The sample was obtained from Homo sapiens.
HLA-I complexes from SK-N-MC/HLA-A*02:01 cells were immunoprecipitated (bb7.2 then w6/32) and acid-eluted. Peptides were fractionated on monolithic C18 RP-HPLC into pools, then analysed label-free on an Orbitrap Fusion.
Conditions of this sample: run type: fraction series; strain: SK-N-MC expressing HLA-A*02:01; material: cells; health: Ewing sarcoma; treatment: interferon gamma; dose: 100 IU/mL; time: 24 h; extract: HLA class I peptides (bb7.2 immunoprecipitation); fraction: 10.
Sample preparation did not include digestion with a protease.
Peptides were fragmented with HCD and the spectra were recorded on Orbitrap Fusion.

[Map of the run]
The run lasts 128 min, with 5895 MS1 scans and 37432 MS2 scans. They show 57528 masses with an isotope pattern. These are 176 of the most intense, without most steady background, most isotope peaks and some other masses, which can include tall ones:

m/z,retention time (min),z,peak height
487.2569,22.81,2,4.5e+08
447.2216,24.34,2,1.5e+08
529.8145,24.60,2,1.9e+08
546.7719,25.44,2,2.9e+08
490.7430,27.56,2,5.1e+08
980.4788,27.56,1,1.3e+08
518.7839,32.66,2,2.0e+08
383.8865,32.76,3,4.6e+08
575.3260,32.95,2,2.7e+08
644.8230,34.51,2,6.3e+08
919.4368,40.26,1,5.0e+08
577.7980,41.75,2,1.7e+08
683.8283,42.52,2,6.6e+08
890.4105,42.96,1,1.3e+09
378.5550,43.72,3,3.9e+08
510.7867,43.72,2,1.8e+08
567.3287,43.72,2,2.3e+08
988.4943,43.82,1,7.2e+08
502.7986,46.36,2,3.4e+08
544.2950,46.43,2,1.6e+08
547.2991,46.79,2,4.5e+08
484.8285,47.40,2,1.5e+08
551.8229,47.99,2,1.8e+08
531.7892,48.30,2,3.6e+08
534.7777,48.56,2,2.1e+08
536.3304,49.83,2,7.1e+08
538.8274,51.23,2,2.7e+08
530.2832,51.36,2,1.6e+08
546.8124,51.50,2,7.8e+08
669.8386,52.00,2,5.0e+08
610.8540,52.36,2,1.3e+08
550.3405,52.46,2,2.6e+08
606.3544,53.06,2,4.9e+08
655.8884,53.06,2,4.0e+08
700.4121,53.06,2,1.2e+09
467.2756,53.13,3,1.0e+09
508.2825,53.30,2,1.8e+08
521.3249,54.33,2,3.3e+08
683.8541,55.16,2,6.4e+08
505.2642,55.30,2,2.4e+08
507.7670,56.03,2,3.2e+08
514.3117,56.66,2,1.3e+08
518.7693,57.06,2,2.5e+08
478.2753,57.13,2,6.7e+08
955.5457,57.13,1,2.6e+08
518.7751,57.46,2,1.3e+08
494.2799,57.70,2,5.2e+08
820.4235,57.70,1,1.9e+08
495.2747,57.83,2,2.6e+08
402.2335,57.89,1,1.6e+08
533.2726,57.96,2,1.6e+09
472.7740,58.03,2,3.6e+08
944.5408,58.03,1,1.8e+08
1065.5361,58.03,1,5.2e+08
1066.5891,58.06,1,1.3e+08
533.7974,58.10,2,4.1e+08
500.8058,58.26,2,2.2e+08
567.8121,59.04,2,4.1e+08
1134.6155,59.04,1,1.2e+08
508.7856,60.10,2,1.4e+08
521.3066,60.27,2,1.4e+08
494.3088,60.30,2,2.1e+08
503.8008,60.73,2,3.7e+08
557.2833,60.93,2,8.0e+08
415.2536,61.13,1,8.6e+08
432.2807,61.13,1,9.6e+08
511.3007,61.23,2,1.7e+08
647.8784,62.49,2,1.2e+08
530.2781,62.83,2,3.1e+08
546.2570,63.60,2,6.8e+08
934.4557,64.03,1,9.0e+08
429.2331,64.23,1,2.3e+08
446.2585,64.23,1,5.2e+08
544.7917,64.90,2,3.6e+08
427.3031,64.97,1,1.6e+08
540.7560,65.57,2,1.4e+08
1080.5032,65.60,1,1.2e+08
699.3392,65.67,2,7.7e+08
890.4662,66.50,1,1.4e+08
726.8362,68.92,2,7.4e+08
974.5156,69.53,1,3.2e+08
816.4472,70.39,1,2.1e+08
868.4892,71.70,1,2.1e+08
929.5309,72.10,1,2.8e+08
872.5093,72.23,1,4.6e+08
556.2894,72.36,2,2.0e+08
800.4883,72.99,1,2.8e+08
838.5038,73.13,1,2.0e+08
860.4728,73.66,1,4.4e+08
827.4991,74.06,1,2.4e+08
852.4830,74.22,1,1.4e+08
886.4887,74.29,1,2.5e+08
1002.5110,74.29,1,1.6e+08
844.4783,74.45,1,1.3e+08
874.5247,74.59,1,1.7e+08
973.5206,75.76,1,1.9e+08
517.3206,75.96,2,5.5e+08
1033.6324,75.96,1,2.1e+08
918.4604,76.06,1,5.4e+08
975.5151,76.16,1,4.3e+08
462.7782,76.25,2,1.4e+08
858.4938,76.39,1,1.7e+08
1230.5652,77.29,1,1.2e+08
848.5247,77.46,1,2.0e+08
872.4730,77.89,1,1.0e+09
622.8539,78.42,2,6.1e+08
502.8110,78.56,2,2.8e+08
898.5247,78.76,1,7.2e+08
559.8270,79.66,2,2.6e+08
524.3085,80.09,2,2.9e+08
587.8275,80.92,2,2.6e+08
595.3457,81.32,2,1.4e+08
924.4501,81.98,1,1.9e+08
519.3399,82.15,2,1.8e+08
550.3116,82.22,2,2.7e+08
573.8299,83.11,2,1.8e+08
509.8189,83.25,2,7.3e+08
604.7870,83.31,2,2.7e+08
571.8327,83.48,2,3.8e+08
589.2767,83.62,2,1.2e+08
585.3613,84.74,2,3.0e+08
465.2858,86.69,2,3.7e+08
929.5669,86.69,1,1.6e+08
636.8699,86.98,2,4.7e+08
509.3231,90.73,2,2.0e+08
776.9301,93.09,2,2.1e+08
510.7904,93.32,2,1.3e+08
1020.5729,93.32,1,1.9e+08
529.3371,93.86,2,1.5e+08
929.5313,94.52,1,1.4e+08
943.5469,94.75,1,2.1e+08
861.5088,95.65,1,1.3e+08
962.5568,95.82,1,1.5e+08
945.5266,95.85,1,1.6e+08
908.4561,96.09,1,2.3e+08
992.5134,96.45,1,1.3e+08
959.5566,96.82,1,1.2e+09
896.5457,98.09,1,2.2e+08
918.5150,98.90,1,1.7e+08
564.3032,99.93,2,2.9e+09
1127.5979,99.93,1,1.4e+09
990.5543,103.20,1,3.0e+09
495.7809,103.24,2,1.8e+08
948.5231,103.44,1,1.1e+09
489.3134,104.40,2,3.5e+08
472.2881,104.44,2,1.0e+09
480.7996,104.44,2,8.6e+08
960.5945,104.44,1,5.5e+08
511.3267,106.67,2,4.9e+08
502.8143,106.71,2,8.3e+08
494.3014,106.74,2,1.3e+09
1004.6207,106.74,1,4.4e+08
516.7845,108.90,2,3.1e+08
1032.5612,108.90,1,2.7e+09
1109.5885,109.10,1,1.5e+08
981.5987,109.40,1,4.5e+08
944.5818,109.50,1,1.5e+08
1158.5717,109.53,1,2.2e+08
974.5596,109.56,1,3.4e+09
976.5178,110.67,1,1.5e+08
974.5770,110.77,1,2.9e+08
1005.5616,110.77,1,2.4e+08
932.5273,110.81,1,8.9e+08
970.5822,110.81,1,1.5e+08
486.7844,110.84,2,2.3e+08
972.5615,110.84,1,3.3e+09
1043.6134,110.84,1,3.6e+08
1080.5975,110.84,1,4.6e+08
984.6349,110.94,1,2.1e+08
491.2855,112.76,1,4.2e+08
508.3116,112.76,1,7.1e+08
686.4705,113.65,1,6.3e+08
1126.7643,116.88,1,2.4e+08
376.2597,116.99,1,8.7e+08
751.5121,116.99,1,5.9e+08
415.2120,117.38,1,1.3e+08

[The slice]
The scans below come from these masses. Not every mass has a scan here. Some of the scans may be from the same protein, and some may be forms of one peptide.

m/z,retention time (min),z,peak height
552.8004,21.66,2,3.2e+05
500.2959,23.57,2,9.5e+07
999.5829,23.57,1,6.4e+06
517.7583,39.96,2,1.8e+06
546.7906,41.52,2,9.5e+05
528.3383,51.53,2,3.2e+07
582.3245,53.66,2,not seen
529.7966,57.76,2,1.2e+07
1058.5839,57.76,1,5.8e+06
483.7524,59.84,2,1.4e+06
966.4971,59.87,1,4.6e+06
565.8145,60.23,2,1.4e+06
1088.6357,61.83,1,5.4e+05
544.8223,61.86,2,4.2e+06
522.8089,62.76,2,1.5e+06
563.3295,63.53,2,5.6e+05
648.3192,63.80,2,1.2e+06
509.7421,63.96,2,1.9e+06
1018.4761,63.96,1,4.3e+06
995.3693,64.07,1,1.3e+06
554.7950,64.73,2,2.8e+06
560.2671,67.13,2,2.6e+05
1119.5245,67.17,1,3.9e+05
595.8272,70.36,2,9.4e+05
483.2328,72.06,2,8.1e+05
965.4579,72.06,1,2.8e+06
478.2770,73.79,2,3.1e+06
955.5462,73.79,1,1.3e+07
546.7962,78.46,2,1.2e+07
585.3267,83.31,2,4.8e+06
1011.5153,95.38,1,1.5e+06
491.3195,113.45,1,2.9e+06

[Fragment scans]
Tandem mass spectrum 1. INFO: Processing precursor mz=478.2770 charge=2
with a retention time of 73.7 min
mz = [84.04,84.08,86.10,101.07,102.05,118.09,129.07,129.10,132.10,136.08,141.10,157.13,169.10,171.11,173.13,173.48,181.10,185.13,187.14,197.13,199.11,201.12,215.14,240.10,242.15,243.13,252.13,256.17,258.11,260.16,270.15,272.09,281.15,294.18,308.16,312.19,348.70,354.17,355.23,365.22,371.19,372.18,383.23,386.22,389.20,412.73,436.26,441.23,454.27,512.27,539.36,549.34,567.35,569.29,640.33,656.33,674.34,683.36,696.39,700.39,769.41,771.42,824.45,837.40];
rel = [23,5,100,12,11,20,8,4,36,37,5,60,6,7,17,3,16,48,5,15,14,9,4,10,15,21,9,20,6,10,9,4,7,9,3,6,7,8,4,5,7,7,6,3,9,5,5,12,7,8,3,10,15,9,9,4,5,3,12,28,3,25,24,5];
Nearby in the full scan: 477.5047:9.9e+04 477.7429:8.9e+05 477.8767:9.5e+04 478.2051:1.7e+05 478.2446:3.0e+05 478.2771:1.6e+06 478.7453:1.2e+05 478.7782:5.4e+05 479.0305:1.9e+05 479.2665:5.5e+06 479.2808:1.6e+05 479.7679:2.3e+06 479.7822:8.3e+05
Likeliest peptide: AIAPTIEQI [0.99]
Source protein: Phagosome assembly factor 1 (PHAF1, Q9BSU1)
Marked peaks:
y1 +I 132.10
y2 +Q 260.16
y3 +E 389.20
y6 +PTI 700.39
y7 +A 771.42
b2 +AI 185.13
b3 +A 256.17
b5 +PT 454.27
b6 +I 567.35
b7 +E 696.39
b8 +Q 824.45
y2-H2O 242.15
y2-NH3 243.13
y3-H2O 371.19
y3-NH3 372.18
y6-NH3 683.36
b5-H2O 436.26
b6-H2O 549.34
a2 157.13
a6 539.36
int AP-CO 141.10
int AP 169.10
int PT-CO 171.11
int PT-H2O 181.10
int TI-CO 187.14
int TI-H2O 197.13
int PT 199.11
int TI 215.14
int EQ-H2O 240.10
int APT-H2O 252.13
int EQ 258.11
int APT 270.15
int PTI-H2O 294.18
int PTI 312.19
int IAPT 383.23
int PTIE 441.23
int PTIEQ 569.29
imm E-H2O 84.04
imm L/I 86.10
imm Q 101.07
imm E 102.05

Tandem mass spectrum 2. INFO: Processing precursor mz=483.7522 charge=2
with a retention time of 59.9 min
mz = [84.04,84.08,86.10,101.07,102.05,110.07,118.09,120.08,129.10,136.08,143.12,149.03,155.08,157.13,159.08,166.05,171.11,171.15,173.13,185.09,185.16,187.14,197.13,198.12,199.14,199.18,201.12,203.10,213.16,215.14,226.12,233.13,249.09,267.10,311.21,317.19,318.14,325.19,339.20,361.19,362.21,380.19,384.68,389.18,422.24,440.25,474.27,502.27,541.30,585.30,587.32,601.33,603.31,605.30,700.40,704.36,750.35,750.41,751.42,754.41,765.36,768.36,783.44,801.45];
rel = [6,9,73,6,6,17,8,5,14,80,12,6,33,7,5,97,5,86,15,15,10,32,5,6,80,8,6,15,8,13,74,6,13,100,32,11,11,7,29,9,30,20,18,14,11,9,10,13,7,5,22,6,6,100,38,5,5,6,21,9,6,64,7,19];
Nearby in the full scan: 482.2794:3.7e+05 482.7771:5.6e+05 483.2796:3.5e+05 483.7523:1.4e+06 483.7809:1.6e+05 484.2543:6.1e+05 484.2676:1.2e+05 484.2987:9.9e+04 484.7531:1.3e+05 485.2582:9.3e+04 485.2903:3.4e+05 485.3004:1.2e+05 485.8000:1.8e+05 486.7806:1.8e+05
Likeliest peptide: VVYPGAITM(+15.99) [0.99]
Source protein: Transcription factor SOX-6 (SOX6, P35712)
Marked peaks:
y1 +M(+15.99) 166.05
y2 +T 267.10
y3 +I 380.19
y6 +PGA 605.30
y7 +Y 768.36
b2 +VV 199.14
b3 +Y 362.21
b6 +PGA 587.32
b7 +I 700.40
b8 +T 801.45
y1-CH4SO 102.05
y2-CH4SO 203.10
y2-H2O 249.09
y6-CH4SO 541.30
y7-CH4SO 704.36
y7-H2O 750.35
b8-H2O 783.44
a2 171.15
int PG 155.08
int IT-CO 187.14
int IT-H2O 197.13
int IT 215.14
int PGA 226.12
int YPG 318.14
int PGAI 339.20
int YPGA 389.18
int PGAIT 440.25
imm L/I 86.10
imm Y 136.08

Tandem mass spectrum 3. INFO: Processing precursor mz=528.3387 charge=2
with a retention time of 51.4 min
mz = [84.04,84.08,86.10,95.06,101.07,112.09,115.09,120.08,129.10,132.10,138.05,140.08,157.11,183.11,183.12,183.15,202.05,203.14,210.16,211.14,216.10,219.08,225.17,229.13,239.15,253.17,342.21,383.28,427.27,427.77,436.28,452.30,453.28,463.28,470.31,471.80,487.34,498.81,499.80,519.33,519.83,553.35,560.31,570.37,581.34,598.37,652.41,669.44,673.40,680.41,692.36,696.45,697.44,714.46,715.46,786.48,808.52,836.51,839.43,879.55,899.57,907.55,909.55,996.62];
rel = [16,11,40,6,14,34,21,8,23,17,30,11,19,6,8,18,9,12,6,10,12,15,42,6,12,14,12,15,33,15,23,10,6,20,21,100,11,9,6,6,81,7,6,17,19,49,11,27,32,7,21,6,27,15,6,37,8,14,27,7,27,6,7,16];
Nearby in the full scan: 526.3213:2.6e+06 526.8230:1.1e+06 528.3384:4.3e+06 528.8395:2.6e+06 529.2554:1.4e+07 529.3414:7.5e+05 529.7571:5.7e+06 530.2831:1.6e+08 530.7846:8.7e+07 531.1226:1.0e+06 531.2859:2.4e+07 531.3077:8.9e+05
Likeliest peptide: RLLSQVRAL [0.99]
Source protein: Endoplasmic reticulum membrane sensor NFE2L1 (NFE2L1, Q14494)
Marked peaks:
y1 +L 132.10
y2 +A 203.14
y6 673.40
y7 +L 786.48
y8 +L 899.57
b3 +RLL 383.28
b4 +S 470.31
b5 +Q 598.37
b6 +V 697.44
b7^2 +R 427.27
y3-NH3 342.21
b2-NH3 253.17
b4-H2O 452.30
b4-NH3 453.28
b5-NH3 581.34
b6-NH3 680.41
b7-NH3 836.51
b8-NH3 907.55
a5 570.37
a6 669.44
prec-H2O^2 519.33
prec-NH3^2 519.83
int SQ 216.10
imm Q-NH3 84.04
imm L/I 86.10
imm Q 101.07
imm R-NH3 112.09

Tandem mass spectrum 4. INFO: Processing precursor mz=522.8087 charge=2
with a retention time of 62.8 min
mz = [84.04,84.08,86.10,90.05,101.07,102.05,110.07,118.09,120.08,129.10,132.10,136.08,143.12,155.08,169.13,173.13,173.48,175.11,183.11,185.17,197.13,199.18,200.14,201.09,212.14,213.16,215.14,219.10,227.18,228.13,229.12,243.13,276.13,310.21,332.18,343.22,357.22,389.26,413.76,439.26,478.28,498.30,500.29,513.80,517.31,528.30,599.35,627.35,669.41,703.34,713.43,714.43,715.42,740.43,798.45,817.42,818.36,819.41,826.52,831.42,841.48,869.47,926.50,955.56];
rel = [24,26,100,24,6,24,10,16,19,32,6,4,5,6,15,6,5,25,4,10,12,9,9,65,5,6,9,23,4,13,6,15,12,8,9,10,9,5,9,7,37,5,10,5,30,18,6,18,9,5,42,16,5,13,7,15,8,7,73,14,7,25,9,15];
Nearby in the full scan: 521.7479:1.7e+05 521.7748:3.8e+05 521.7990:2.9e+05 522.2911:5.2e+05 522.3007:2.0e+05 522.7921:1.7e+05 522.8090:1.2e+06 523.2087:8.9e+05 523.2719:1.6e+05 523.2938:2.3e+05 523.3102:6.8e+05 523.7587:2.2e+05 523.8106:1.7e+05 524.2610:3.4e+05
Likeliest peptide: KIFQPVIEA [0.99]
Source protein: Death-inducer obliterator 1 (DIDO1, Q9BTC0)
Marked peaks:
y1 +A 90.05
y2 +E 219.10
y3 +I 332.18
y5 +PV 528.30
b3 +KIF 389.26
b4 +Q 517.31
b6 +PV 713.43
b6^2 357.22
b7 +I 826.52
b7^2 413.76
b8 +E 955.56
b8^2 478.28
y2-H2O 201.09
b4-NH3 500.29
prec-H2O^2 513.80
int PV-CO 169.13
int VI-CO 185.17
int PV 197.13
int VI 213.16
int IE-CO 215.14
int IE 243.13
int FQ 276.13
int PVI 310.21
int PVIE 439.26
imm E-H2O 84.04
imm K-NH3 84.08
imm L/I 86.10
imm Q 101.07
imm E 102.05
imm F 120.08
Apparently also in the isolation window: RVLEELEGV, 2+, precursor 522.29. Ions: y1 118.09, y2 175.11, b4 498.30, b5 627.35, b6 740.43, b7 869.47, b8 926.50

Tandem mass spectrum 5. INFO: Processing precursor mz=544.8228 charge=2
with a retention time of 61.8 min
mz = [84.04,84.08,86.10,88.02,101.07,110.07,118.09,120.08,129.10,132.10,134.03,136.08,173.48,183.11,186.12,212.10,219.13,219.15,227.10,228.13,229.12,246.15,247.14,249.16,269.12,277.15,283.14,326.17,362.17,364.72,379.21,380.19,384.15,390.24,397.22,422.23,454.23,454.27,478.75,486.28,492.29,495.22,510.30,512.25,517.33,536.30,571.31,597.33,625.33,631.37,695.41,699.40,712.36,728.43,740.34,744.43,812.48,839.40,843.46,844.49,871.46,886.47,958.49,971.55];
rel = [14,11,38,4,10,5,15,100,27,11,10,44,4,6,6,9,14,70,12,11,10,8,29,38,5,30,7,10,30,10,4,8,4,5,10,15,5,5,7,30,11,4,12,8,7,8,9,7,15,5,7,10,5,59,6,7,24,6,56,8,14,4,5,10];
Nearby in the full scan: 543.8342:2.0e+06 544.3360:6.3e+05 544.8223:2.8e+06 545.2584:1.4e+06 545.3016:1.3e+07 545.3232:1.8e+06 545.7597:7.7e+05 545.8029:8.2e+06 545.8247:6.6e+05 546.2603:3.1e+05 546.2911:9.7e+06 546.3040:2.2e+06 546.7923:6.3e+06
Likeliest peptide: YLIKPEVQV [0.99]
Source protein: Proteasome adapter and scaffold protein ECM29 (ECPAS, Q5VYK3)
Marked peaks:
y1 +V 118.09
y2 +Q 246.15
y5 +PEV 571.31
y6 +K 699.40
y7 +I 812.48
b2 +YL 277.15
b3 +I 390.24
b6 +KPE 744.43
b8 +VQ 971.55
b8^2 486.28
y2-H2O 228.13
y2-NH3 229.12
a2 249.16
prec-NH3^2 536.30
int PEV 326.17
int PEVQ 454.23
int KPEV 454.27
imm E-H2O 84.04
imm K-NH3 84.08
imm L/I 86.10
imm Q 101.07
imm Y 136.08
Apparently also in the isolation window: FVDPNGKISL, 2+, precursor 545.30. Ions: y1 132.10, y2 219.13, b2 247.14, b3 362.17, y5 517.33, y6 631.37, y7 728.43, y8 843.46, b8 871.46, b9 958.49

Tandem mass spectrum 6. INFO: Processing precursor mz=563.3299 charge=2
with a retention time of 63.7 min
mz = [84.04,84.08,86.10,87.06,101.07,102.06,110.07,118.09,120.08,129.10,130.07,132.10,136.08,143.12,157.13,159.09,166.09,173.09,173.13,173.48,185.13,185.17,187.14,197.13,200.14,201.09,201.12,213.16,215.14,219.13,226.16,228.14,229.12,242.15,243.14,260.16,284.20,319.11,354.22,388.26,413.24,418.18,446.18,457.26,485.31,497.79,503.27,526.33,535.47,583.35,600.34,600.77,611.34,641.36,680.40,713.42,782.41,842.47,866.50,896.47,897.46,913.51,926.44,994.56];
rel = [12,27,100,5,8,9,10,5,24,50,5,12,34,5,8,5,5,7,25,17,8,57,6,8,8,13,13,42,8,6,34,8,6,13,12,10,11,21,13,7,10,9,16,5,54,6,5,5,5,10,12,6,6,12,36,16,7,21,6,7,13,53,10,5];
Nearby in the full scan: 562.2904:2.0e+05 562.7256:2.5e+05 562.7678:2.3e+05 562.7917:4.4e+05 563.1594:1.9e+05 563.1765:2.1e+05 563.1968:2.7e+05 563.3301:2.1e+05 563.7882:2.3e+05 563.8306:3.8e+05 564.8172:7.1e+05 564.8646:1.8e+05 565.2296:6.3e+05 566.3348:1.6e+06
Likeliest peptide: VLAEIDPKQL [0.99]
Source protein: Intraflagellar transport protein 81 homolog (IFT81, Q8WYA0)
Marked peaks:
y1 +L 132.10
y2 +Q 260.16
y3 +K 388.26
y4 +P 485.31
y5 +D 600.34
y6 +I 713.42
y7 +E 842.47
y8 +A 913.51
y8^2 457.26
b2 +VL 213.16
b3 +A 284.20
b4 +E 413.24
b5 +I 526.33
b6 +D 641.36
b8 +PK 866.50
b9 +Q 994.56
b9^2 497.79
y2-H2O 242.15
y2-NH3 243.14
a2 185.17
int LA-CO 157.13
int AE-CO 173.09
int LA 185.13
int AE 201.09
int ID-CO 201.12
int PK 226.16
int ID 229.12
int PKQ 354.22
imm E-H2O 84.04
imm K-NH3 84.08
imm L/I 86.10
imm Q 101.07
imm E 102.06

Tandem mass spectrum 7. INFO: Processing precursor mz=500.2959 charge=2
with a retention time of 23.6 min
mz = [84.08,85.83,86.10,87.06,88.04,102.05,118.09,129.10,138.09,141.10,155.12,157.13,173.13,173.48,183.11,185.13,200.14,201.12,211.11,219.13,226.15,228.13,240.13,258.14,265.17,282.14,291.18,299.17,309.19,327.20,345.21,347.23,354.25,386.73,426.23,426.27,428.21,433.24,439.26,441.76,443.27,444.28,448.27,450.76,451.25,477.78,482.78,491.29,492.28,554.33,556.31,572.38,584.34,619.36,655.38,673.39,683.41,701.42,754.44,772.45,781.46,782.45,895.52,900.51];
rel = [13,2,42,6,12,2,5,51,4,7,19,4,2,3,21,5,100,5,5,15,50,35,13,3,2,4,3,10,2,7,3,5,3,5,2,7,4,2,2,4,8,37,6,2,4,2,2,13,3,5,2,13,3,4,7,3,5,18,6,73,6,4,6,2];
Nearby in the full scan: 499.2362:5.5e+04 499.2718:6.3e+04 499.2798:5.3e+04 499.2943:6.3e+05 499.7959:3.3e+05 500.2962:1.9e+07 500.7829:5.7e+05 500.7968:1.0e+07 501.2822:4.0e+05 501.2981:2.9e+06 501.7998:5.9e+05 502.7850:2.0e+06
Likeliest peptide: NLAEKPKTV [0.99]
Source protein: Proteasome adapter and scaffold protein ECM29 (ECPAS, Q5VYK3)
Marked peaks:
y1 +V 118.09
y2 +T 219.13
y3 +K 347.23
y4 +P 444.28
y5 +K 572.38
y6 +E 701.42
y7 +A 772.45
y7^2 386.73
y8^2 +L 443.27
b2 +NL 228.13
b3 +A 299.17
b4 +E 428.21
b5 +K 556.31
b7 +PK 781.46
b8^2 +T 441.76
y2-H2O 201.12
y4-H2O 426.27
y6-H2O 683.41
y7-H2O 754.44
b2-NH3 211.11
b3-NH3 282.14
b8-NH3^2 433.24
a1 87.06
a2 200.14
prec-H2O^2 491.29
int LA-CO 157.13
int LA 185.13
int KP 226.15
int EK-H2O 240.13
int EK 258.14
int PKT-H2O 309.19
int PKT 327.20
int KPK 354.25
int AEKP 426.23
imm K-NH3 84.08
imm L/I 86.10
imm E 102.05

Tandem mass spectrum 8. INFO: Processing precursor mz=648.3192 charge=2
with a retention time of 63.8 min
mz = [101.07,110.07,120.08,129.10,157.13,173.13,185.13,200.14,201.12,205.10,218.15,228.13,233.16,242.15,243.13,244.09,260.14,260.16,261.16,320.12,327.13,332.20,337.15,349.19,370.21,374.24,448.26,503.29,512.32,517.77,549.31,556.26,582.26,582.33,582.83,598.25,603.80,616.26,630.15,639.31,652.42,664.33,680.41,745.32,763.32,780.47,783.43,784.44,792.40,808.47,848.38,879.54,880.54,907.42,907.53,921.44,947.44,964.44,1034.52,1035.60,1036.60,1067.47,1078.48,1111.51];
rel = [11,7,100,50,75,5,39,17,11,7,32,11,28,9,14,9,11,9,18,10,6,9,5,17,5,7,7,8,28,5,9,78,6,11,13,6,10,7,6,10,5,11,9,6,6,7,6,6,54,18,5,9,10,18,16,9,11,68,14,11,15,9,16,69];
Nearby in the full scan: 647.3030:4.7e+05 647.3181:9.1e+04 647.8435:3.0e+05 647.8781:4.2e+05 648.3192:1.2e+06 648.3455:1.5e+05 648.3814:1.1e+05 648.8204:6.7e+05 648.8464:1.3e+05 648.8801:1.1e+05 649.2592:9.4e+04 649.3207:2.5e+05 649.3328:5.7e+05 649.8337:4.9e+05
Likeliest peptide: ALFGDQDTVMKA [0.99]
Source protein: Transcription factor SOX-6 (SOX6, P35712)
Marked peaks:
y2 +KA 218.15
y3 +M 349.19
y4 +V 448.26
y5 +T 549.31
y6 +D 664.33
y7 +Q 792.40
y8 +D 907.42
y9 +G 964.44
y10 +F 1111.51
y10^2 556.26
b2 +AL 185.13
b3 +F 332.20
b8 848.38
b9 +V 947.44
b10 +M 1078.48
b11^2 +K 603.80
y2-H2O 200.14
y2-NH3 201.12
a2 157.13
prec-H2O^2 639.31
int FG 205.10
int LF-CO 233.16
int DQ 244.09
int MK 260.14
int LF 261.16
int FGD 320.12
imm Q 101.07
imm F 120.08
Apparently also in the isolation window: RLLEPAQVQQL, 2+, precursor 647.88. Ions: y2 260.16, b4 512.32, b6 680.41, y7 783.43, b7 808.47, b8 907.53, b9 1035.60

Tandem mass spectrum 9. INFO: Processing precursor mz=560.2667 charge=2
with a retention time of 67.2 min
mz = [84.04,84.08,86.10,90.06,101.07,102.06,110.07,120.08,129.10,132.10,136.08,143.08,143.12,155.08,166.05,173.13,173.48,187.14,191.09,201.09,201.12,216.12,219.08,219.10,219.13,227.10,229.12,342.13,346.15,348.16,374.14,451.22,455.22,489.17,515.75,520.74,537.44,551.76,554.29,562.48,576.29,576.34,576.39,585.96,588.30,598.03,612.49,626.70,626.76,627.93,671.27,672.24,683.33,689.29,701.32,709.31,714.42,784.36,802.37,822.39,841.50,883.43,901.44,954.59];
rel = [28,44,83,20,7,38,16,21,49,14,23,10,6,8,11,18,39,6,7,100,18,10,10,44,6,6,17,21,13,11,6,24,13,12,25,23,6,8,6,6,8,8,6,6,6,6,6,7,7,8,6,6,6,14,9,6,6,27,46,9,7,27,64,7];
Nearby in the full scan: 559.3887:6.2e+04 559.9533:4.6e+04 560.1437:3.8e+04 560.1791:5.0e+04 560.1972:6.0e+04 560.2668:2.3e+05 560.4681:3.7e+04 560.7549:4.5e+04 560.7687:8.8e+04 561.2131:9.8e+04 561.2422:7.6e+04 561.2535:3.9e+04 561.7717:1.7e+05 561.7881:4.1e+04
Likeliest peptide: TVM(+15.99)PEDLVEA [0.99]
Source protein: Peroxisomal multifunctional enzyme type 2 (HSD17B4, P51659)
Marked peaks:
y1 +A 90.06
y2 +E 219.10
b2 +TV 201.12
b3 +M(+15.99) 348.16
b6 +PED 689.29
b7 +L 802.37
b8 +V 901.44
y2-H2O 201.09
b6-H2O 671.27
b7-H2O 784.36
b8-H2O 883.43
a2 173.13
prec-NH3^2 551.76
int PE 227.10
int DL 229.12
int PED 342.13
int M(+15.99)PE 374.14
int PEDL 455.22
int M(+15.99)PED 489.17
int PEDLV 554.29
int PEDLVE 683.33
imm E-H2O 84.04
imm L/I 86.10
imm E 102.06

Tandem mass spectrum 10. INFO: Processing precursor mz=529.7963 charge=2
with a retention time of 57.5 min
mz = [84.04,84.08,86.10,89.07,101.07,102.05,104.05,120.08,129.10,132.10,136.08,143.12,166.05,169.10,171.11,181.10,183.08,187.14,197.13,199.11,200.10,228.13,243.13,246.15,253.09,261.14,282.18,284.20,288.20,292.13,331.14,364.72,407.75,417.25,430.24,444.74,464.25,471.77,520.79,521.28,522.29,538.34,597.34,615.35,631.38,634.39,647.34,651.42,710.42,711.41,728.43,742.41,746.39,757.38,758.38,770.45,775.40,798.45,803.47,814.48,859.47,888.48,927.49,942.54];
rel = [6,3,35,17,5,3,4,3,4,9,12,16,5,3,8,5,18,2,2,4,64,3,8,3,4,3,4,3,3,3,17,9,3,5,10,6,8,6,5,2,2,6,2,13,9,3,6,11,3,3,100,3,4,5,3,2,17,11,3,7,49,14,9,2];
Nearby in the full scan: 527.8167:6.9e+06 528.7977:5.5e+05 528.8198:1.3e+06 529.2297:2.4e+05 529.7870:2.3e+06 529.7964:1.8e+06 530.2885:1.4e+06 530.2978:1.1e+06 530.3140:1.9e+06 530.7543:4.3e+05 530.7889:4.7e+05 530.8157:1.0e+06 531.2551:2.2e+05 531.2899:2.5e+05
Likeliest peptide: GLLQRTEEL [0.99]
Source protein: Intraflagellar transport protein 81 homolog (IFT81, Q8WYA0)
Marked peaks:
y1 +L 132.10
y2 +E 261.14
y5 +RTE 647.34
y6 +Q 775.40
y7 +L 888.48
y7^2 444.74
b2 +GL 171.11
b3 +L 284.20
b7 798.45
b8 +E 927.49
b8^2 464.25
y2-H2O 243.13
y6-H2O 757.38
a2 143.12
a7 770.45
prec-H2O^2 520.79
imm E-H2O 84.04
imm L/I 86.10
imm Q 101.07
imm E 102.05
Apparently also in the isolation window: KQPAILYQV, 2+, precursor 530.31. Ions: y2 246.15, y4 522.29, b5 538.34, b6 651.42, y7 803.47, b7 814.48, b8 942.54

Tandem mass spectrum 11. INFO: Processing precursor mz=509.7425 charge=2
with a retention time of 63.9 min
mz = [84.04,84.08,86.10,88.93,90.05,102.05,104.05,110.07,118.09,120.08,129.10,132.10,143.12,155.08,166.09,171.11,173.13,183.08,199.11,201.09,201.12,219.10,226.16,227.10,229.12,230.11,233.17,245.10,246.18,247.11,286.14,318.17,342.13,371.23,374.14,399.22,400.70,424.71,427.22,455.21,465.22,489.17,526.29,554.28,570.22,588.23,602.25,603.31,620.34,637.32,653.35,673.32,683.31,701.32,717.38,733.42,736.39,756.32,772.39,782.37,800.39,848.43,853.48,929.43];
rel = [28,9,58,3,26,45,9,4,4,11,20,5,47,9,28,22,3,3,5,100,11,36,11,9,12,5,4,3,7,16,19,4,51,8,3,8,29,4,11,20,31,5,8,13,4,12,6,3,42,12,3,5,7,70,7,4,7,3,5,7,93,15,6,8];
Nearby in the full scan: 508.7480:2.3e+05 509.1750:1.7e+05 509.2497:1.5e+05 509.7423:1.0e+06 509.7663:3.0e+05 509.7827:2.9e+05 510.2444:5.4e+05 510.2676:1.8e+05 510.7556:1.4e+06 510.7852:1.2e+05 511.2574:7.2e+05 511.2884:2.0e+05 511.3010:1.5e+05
Against scan 9, this peptide measures about 101.05 Da lighter. Shared peaks include that scan's y1 and y2. Shifted by that mass: scan 9's b3 to 247.11 (b2 here), b6 to 588.23 (b5 here), b7 to 701.32 (b6 here), b8 to 800.39 (b7 here).
Likeliest peptide: VM(+15.99)PEDLVEA [0.99]
Source protein: Peroxisomal multifunctional enzyme type 2 (HSD17B4, P51659)
Marked peaks:
y1 +A 90.05
y2 +E 219.10
y3 +V 318.17
b2 +VM(+15.99) 247.11
b5 +PED 588.23
b6 +L 701.32
b7 +V 800.39
b8 +E 929.43
y2-H2O 201.09
b5-H2O 570.22
b6-CH4SO 637.32
b6-H2O 683.31
b7-CH4SO 736.39
b7-H2O 782.37
a6 673.32
int PE-CO 199.11
int DL-CO 201.12
int PE 227.10
int DL 229.12
int M(+15.99)P 245.10
int PED 342.13
int M(+15.99)PE 374.14
int PEDL 455.21
int M(+15.99)PED 489.17
int PEDLV 554.28
imm E-H2O 84.04
imm L/I 86.10
imm E 102.05
imm M 104.05
Apparently also in the isolation window: GLDIPKTQF, 2+, precursor 509.78. Ions: y1 166.09, b2 171.11, b3 286.14, b4 399.22, y5 620.34, y6 733.42, b8 853.48

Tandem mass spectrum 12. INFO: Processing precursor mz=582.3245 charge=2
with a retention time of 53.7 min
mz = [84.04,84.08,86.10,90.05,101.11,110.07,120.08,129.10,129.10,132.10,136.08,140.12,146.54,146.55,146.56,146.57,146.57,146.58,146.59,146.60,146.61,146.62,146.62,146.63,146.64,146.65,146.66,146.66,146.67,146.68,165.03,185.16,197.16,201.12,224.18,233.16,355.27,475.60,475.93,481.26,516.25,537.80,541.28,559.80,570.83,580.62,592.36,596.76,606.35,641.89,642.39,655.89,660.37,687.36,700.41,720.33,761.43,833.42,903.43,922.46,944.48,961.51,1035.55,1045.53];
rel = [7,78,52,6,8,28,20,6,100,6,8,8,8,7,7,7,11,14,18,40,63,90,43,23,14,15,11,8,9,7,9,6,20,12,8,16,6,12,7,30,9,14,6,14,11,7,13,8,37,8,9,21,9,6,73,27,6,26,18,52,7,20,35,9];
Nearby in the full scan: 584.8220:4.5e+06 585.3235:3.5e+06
Likeliest peptide: KLFDRSVDLA [0.99]
Source protein: Protein lin-37 homolog (LIN37, Q96GY3)
Marked peaks:
y1 +A 90.05
y6 660.37
y8 +FD 922.46
y9 +L 1035.55
b8 961.51
b8^2 481.26
b9^2 +L 537.80
b2-H2O 224.18
b8-NH3 944.48
a1 101.11
imm K-NH3 84.08
imm L/I 86.10
imm F 120.08

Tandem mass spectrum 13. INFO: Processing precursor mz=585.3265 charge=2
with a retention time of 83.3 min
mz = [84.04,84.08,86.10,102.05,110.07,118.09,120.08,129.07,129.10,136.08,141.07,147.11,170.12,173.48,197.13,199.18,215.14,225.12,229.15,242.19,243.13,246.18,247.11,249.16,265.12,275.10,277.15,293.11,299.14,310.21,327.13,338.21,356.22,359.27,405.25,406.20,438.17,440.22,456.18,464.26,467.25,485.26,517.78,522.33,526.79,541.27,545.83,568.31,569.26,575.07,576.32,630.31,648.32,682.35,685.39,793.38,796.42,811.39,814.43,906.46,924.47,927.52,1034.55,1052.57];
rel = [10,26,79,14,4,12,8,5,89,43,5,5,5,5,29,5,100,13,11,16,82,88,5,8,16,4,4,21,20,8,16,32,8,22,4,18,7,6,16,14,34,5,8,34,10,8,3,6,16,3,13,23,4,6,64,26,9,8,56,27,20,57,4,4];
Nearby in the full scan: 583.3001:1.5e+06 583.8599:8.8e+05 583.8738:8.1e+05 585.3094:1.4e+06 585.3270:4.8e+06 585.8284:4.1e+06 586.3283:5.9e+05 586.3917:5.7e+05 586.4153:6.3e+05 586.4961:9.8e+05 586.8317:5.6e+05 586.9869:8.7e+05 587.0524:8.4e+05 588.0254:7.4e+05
Likeliest peptide: ELLEYYIKV [0.99]
Source protein: E3 ubiquitin/ISG15 ligase TRIM25 (TRIM25, Q14258)
Marked peaks:
y1 +V 118.09
y2 +K 246.18
y3 +I 359.27
y4 +Y 522.33
y5 +Y 685.39
y6 +E 814.43
y7 +L 927.52
y7^2 464.26
b2 +EL 243.13
b3 +L 356.22
b4 +E 485.26
b5 +Y 648.32
b6 +Y 811.39
b7 +I 924.47
b8 +K 1052.57
b8^2 526.79
y2-NH3 229.15
y6-H2O 796.42
b2-H2O 225.12
b3-H2O 338.21
b4-H2O 467.25
b5-H2O 630.31
b6-H2O 793.38
b7-H2O 906.46
b8-H2O 1034.55
b8-H2O^2 517.78
a1 102.05
a2 215.14
prec-H2O^2 576.32
int IK 242.19
int YI-CO 249.16
int EY-CO 265.12
int EY-H2O 275.10
int YI 277.15
int EY 293.11
int YY-CO 299.14
int YY 327.13
int YIK 405.25
int LEY 406.20
int EYY-H2O 438.17
int YYI 440.22
int EYY 456.18
int YYIK 568.31
int LEYY 569.26
imm E-H2O 84.04
imm K-NH3 84.08
imm L/I 86.10
imm Y 136.08

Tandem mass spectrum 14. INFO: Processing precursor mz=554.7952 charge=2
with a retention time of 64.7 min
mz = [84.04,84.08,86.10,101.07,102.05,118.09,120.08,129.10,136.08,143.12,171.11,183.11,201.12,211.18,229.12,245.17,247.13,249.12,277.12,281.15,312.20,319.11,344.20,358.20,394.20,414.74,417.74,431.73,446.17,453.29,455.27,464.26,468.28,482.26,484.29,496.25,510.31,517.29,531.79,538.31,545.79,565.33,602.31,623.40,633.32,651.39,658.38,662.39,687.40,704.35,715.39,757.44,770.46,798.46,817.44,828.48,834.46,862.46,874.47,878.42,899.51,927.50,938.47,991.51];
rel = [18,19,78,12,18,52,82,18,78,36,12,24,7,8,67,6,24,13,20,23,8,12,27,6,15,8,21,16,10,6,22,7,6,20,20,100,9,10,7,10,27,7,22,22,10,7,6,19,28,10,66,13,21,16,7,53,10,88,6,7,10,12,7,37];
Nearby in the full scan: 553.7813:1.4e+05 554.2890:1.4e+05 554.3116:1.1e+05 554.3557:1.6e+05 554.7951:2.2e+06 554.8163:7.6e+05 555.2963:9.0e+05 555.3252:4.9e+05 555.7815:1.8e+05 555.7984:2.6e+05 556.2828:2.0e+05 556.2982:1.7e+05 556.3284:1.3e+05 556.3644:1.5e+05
Likeliest peptide: GLQRM(+15.99)IFEV [0.99]
Source protein: Phagosome assembly factor 1 (PHAF1, Q9BSU1)
Marked peaks:
y1 +V 118.09
y2 +E 247.13
y3 +F 394.20
y7 938.47
b2 +GL 171.11
b4 +QR 455.27
b5 +M(+15.99) 602.31
b6 +I 715.39
b6^2 358.20
b7 +F 862.46
b7^2 431.73
b8 +E 991.51
b8^2 496.25
y2-H2O 229.12
y7-CH4SO 874.47
b5-CH4SO 538.31
b6-CH4SO 651.39
b7-CH4SO 798.46
b8-CH4SO 927.50
a2 143.12
a6 687.40
a7 834.46
prec-H2O^2 545.79
int FE-CO 249.12
int FE 277.12
imm E-H2O 84.04
imm L/I 86.10
imm Q 101.07
imm E 102.05
imm F 120.08

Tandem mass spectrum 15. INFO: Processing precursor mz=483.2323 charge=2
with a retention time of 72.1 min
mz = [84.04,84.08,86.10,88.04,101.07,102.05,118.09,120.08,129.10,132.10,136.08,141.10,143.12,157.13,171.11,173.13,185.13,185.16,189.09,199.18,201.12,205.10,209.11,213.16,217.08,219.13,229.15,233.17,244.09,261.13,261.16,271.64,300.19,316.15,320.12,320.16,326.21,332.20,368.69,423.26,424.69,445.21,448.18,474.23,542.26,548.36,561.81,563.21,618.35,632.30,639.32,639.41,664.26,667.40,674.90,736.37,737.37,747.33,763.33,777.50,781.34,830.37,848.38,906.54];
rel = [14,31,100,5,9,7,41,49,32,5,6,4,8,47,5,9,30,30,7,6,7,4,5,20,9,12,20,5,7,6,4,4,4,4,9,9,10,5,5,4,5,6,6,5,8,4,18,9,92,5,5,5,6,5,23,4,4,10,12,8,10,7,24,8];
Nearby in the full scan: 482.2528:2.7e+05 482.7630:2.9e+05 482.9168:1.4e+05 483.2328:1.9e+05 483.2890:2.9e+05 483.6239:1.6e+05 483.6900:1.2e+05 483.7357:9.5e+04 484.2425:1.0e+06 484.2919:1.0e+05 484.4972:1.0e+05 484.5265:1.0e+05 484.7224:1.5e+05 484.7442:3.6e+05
Relative to scan 8, this peptide measures about 330.17 Da lighter. The peaks in common include scan 8's b2, b3 and b8. Shifted by that mass: scan 8's y4 to 118.09 (y1 here), y5 to 219.13 (y2 here), y10 to 781.34 (y7 here).
Likeliest peptide: ALFGDQDTV [0.99]
Source protein: Transcription factor SOX-6 (SOX6, P35712)
Marked peaks:
y1 +V 118.09
y2 +T 219.13
y7 781.34
b2 +AL 185.13
b3 +F 332.20
b6 +GDQ 632.30
b7 +D 747.33
b8 +T 848.38
y2-H2O 201.12
y3-H2O 316.15
y7-H2O 763.33
b8-H2O 830.37
a2 157.13
prec-H2O^2 474.23
int DT-CO 189.09
int FG 205.10
int DT 217.08
int LF-CO 233.17
int DQ 244.09
int LF 261.16
int FGD 320.12
int FGDQ 448.18
imm Q-NH3 84.04
imm L/I 86.10
imm D 88.04
imm Q 101.07
imm F 120.08

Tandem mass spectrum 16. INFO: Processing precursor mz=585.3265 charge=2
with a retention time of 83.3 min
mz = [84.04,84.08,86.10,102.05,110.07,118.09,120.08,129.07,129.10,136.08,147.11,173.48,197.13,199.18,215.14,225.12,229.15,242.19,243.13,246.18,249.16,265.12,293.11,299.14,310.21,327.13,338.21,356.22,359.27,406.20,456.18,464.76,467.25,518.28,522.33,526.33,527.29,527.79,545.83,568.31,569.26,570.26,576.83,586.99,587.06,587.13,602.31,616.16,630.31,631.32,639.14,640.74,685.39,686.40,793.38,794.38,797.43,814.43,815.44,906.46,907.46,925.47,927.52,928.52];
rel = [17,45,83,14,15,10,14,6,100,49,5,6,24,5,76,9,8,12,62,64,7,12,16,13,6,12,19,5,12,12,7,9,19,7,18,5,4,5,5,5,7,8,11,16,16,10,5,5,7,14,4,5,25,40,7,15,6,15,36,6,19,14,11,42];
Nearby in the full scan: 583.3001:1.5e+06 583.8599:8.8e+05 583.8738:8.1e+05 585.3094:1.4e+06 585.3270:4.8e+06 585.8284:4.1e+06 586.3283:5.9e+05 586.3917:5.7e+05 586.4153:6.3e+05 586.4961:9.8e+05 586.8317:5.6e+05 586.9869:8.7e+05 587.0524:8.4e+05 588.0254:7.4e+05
The same precursor as scan 13 and at about the same time. Shared peaks include scan 13's b3, y1, y2, y3, y4, y5, y6 and y7.
Likeliest peptide: ELLEYYIKV [0.99]
Source protein: E3 ubiquitin/ISG15 ligase TRIM25 (TRIM25, Q14258)
Marked peaks:
y1 +V 118.09
y2 +K 246.18
y3 +I 359.27
y4 +Y 522.33
y5 +Y 685.39
y6 +E 814.43
y7 +L 927.52
b2 +EL 243.13
b3 +L 356.22
y2-NH3 229.15
b2-H2O 225.12
b3-H2O 338.21
b4-H2O 467.25
b5-H2O 630.31
b6-H2O 793.38
b7-H2O 906.46
a1 102.05
a2 215.14
int IK 242.19
int EY-CO 265.12
int EY 293.11
int YY-CO 299.14
int YY 327.13
int LEY 406.20
int EYY 456.18
int LEYY 569.26
imm E-H2O 84.04
imm K-NH3 84.08
imm L/I 86.10
imm Y 136.08

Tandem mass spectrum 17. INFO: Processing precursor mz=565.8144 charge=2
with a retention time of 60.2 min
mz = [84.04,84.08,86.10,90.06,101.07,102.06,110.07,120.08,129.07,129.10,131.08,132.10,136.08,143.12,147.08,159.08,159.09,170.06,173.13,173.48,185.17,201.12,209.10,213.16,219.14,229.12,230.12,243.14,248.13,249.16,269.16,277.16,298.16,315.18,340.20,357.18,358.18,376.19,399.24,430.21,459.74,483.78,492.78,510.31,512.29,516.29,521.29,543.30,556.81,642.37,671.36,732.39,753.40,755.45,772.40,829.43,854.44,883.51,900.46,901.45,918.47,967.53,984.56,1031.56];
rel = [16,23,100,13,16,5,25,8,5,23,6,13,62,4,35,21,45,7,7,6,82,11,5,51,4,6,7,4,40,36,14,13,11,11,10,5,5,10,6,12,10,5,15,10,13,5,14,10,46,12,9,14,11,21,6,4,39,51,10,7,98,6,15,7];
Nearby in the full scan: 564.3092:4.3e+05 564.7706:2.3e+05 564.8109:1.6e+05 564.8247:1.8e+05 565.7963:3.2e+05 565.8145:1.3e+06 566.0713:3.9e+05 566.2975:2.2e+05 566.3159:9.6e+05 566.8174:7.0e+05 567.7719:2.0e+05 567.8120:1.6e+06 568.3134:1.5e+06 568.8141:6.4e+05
Likeliest peptide: VLWKDIQTGA [0.99]
Source protein: Metal-response element-binding transcription factor 2 (MTF2, Q9Y483)
Marked peaks:
y1 +A 90.06
y2 +G 147.08
y3 +T 248.13
y4 +Q 376.19
y7 +KDI 732.39
y8 +W 918.47
y8^2 459.74
y9 +L 1031.56
y9^2 516.29
b2 +VL 213.16
b3 +W 399.24
b5 +KD 642.37
b6 +I 755.45
b7 +Q 883.51
b8 +T 984.56
b8^2 492.78
b9^2 +G 521.29
y2-H2O 129.07
y3-H2O 230.12
y4-H2O 358.18
y8-H2O 900.46
y8-NH3 901.45
b4-NH3 510.31
b8-NH3 967.53
b8-H2O^2 483.78
b9-H2O^2 512.29
a2 185.17
prec-H2O^2 556.81
int TG-CO 131.08
int TG 159.08
int DI-CO 201.12
int DI 229.12
int WK 315.18
int DIQ 357.18
int WKD 430.21
int LWKD 543.30
imm Q-NH3 84.04
imm K-NH3 84.08
imm L/I 86.10
imm Q 101.07
imm W 159.09

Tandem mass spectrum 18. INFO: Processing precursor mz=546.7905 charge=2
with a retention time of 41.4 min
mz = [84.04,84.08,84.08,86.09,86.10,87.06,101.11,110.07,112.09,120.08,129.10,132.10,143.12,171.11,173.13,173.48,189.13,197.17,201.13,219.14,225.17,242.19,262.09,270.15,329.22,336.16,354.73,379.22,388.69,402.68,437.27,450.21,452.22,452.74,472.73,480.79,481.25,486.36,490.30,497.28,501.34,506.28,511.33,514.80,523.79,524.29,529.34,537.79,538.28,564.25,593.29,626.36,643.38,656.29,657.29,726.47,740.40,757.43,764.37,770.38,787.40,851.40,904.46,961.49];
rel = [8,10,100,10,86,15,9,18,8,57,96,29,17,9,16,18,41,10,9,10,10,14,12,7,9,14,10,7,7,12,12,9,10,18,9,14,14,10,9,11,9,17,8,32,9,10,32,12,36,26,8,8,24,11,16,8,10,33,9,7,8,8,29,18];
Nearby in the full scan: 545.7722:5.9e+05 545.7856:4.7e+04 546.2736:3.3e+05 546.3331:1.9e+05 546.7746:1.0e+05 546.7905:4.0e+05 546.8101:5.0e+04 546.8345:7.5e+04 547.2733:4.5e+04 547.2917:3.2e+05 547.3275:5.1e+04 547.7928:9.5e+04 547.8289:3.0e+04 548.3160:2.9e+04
Likeliest peptide: KLSSINNM(+15.99)GL [0.99]
Source protein: Transcription factor SOX-6 (SOX6, P35712)
Marked peaks:
y1 +L 132.10
y2 +G 189.13
y3 +M(+15.99) 336.16
y4 +N 450.21
y5 +N 564.25
y7 +SI 764.37
y8 +S 851.40
b2 +KL 242.19
b3 +S 329.22
b5 +SI 529.34
b6 +N 643.38
b7 +N 757.43
b7^2 379.22
b8 +M(+15.99) 904.46
b8^2 452.74
b9 +G 961.49
b9^2 481.25
y2-H2O 171.11
y8-CH4SO 787.40
b5-H2O 511.33
b6-NH3 626.36
b7-NH3 740.40
b9-NH3^2 472.73
a1 101.11
a5 501.34
prec-CH4SO^2 514.80
prec-H2O^2 537.79
prec-NH3^2 538.28
int LS-CO 173.13
int LS 201.13
int NM(+15.99) 262.09
imm K-NH3 84.08
imm L/I 86.10
imm N 87.06

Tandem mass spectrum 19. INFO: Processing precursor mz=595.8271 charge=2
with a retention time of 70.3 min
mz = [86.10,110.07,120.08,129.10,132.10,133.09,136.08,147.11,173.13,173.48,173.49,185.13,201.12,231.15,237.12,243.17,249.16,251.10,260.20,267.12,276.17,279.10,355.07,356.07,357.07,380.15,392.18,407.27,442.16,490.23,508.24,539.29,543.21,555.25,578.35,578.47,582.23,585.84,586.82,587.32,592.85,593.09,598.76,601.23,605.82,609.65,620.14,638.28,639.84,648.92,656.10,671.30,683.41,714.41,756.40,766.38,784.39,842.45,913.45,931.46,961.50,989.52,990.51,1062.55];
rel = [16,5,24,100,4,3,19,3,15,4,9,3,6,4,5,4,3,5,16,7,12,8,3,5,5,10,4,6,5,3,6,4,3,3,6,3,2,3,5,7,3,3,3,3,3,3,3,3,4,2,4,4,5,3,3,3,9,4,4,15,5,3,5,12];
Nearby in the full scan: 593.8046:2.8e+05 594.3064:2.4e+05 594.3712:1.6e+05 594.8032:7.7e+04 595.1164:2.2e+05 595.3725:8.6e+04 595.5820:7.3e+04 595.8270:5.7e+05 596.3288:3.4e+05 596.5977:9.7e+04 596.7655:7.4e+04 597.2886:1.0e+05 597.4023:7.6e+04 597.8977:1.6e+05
Likeliest peptide: KTYDYLFKL [0.99]
Source protein: Ras-related protein Rab-8A (RAB8A, P61006) (or a close relative)
Marked peaks:
y1 +L 132.10
y2 +K 260.20
y3 +F 407.27
y5 +YL 683.41
y7 +YD 961.50
y8 +T 1062.55
b4 508.24
b5 +Y 671.30
b6 +L 784.39
b7 +F 931.46
y2-NH3 243.17
b4-H2O 490.23
b6-H2O 766.38
b7-H2O 913.45
a6 756.40
prec-H2O^2 586.82
prec-NH3^2 587.32
int TYD 380.15
int DYL 392.18
int YDY 442.16
int TYDY 543.21
int YDYL 555.25
imm L/I 86.10
imm F 120.08
imm Y 136.08

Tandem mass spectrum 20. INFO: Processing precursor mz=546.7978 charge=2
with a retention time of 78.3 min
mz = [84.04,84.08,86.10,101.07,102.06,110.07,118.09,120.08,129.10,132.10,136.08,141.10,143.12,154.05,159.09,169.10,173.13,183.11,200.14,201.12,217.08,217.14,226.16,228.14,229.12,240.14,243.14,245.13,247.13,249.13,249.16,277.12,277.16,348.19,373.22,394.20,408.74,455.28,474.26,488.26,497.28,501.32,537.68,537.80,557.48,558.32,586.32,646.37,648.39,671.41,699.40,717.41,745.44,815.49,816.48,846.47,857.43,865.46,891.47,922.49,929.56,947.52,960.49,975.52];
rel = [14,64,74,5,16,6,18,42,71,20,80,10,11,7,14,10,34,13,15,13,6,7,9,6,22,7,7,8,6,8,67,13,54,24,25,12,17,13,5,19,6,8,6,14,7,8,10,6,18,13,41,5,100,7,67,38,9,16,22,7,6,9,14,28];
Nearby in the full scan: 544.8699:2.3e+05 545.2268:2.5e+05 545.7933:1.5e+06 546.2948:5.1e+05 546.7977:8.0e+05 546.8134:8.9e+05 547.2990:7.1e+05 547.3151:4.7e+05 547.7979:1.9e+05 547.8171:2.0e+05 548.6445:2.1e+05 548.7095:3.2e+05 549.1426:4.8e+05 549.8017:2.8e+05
Compared with scan 14, the neutral mass is about 15.99 Da lighter. The peaks in common include that scan's b4, y1, y2 and y3. Shifted by that mass, divided by the ion's charge: that scan's b5 to 586.32, b6 to 699.40, b7 to 846.47, b8 to 975.52, b8^2 to 488.26.
Likeliest peptide: GLQRMIFEV [0.99]
Source protein: Phagosome assembly factor 1 (PHAF1, Q9BSU1)
Marked peaks:
y1 +V 118.09
y2 +E 247.13
y3 +F 394.20
y7 922.49
b4 455.28
b5 +M 586.32
b6 +I 699.40
b7 +F 846.47
b8 +E 975.52
b8^2 488.26
y2-H2O 229.12
a2 143.12
a5 558.32
a6 671.41
a8 947.52
prec-H2O^2 537.80
imm E-H2O 84.04
imm L/I 86.10
imm Q 101.07
imm E 102.06
imm F 120.08
Apparently also in the isolation window: YLAPFLRNV, 2+, precursor 546.81. Ions: b2 277.16, b3 348.19, y4 501.32, y5 648.39, y6 745.44, y7 816.48, y8 929.56

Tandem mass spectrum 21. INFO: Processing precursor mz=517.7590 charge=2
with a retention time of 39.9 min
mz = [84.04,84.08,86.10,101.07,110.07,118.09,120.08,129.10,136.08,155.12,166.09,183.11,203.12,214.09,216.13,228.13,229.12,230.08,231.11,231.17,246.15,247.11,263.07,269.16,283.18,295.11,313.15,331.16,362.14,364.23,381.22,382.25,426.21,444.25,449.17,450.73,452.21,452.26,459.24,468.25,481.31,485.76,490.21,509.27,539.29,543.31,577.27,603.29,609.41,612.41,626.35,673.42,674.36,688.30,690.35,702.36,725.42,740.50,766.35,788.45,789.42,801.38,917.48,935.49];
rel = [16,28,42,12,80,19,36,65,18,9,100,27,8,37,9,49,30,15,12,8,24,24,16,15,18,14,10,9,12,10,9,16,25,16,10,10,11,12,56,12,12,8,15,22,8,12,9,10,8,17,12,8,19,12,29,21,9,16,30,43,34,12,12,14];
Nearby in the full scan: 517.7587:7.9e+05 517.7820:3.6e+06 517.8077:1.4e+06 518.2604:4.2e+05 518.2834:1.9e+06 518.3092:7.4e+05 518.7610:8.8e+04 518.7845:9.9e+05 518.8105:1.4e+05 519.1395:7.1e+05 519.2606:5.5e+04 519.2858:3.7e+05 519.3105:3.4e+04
Likeliest peptide: unassigned
A peptide near this m/z would explain some peaks: VM(+15.99)DSKIVQV, 2+, precursor 517.78. Ions: y1 118.09, y2 246.15, b2 247.11, b3 362.14, b4 449.17, b5 577.27, y6 673.42, b6 690.35, y7 788.45, b7 789.42, b8 917.48, y8 935.49

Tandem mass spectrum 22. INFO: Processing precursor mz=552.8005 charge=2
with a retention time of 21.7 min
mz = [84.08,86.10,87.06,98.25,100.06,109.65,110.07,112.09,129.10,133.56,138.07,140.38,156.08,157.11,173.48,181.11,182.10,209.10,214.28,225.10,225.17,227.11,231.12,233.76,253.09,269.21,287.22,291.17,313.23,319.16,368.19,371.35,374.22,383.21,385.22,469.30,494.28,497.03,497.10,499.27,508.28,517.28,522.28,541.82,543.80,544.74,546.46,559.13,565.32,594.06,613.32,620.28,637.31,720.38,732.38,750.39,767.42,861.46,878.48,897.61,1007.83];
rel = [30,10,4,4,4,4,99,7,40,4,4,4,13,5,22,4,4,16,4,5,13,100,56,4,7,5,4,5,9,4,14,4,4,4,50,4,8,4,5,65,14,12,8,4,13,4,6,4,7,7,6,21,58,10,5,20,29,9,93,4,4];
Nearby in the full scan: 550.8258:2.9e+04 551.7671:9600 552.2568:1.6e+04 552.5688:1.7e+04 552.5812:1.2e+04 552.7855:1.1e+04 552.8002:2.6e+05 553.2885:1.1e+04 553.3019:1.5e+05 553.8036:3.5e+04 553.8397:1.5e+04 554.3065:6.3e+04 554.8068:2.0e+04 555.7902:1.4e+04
Likeliest peptide: RLDHDLKHA [0.99]
Source protein: Armadillo repeat-containing protein 8 (ARMC8, Q8IUR7)
Marked peaks:
y2 +HA 227.11
y6 720.38
b3 +RLD 385.22
b4 +H 522.28
b5 +D 637.31
b5^2 319.16
b6 +L 750.39
b7 +K 878.48
b8^2 +H 508.28
y2-H2O 209.10
b3-NH3 368.19
b5-NH3 620.28
b6-H2O 732.38
b7-NH3 861.46
b8-H2O^2 499.27
prec-H2O^2 543.80
int DH-CO 225.10
int DH 253.09
int HDLK 494.28
imm K-NH3 84.08
imm L/I 86.10
imm H 110.07
imm R-NH3 112.09

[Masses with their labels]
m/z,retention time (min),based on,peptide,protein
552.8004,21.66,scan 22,RLDHDLKHA,ARMC8
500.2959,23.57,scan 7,NLAEKPKTV,ECPAS
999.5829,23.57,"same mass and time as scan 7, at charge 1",NLAEKPKTV,ECPAS
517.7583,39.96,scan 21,unassigned,-
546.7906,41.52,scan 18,KLSSINNM(+15.99)GL,SOX6
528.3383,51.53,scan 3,RLLSQVRAL,NFE2L1
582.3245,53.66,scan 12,KLFDRSVDLA,LIN37
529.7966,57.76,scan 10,GLLQRTEEL,IFT81
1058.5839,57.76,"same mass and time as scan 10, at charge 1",GLLQRTEEL,IFT81
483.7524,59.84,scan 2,VVYPGAITM(+15.99),SOX6
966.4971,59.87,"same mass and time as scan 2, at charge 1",VVYPGAITM(+15.99),SOX6
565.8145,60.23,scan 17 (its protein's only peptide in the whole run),VLWKDIQTGA,MTF2 (rests on one peptide)
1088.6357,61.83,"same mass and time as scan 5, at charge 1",YLIKPEVQV,ECPAS
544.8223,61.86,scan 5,YLIKPEVQV,ECPAS
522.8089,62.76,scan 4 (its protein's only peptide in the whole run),KIFQPVIEA,DIDO1 (rests on one peptide)
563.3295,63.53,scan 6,VLAEIDPKQL,IFT81
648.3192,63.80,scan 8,ALFGDQDTVMKA,SOX6
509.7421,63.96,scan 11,VM(+15.99)PEDLVEA,HSD17B4
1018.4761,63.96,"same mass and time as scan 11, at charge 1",VM(+15.99)PEDLVEA,HSD17B4
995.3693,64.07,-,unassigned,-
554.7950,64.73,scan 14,GLQRM(+15.99)IFEV,PHAF1
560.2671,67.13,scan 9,TVM(+15.99)PEDLVEA,HSD17B4
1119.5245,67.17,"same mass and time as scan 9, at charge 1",TVM(+15.99)PEDLVEA,HSD17B4
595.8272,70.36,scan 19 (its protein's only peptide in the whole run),KTYDYLFKL,RAB8A (or a close relative) (rests on one peptide)
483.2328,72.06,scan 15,ALFGDQDTV,SOX6
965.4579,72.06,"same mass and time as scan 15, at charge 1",ALFGDQDTV,SOX6
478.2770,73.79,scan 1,AIAPTIEQI,PHAF1
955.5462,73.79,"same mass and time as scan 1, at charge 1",AIAPTIEQI,PHAF1
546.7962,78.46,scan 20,GLQRMIFEV,PHAF1
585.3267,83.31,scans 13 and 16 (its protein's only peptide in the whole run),ELLEYYIKV,TRIM25 (rests on one peptide)
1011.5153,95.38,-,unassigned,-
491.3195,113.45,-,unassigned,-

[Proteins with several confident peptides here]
- Scans 1, 14 and 20: 2 peptides of Phagosome assembly factor 1 (PHAF1, Q9BSU1). These scans cover residues 100-108 and 387-395 of its 422 residues.
- Scans 2, 8, 15 and 18: 4 peptides of Transcription factor SOX-6 (SOX6, P35712). These scans cover residues 488-499, 525-534 and 741-749 of its 828 residues.
- Scans 5 and 7: 2 peptides of Proteasome adapter and scaffold protein ECM29 (ECPAS, Q5VYK3). These scans cover residues 162-170 and 488-496 of its 1845 residues.
- Scans 6 and 10: 2 peptides of Intraflagellar transport protein 81 homolog (IFT81, Q8WYA0). These scans cover residues 41-50 and 426-434 of its 676 residues.
- Scans 9 and 11: 2 peptides of Peroxisomal multifunctional enzyme type 2 (HSD17B4, P51659). These scans cover residues 203-212 of its 736 residues.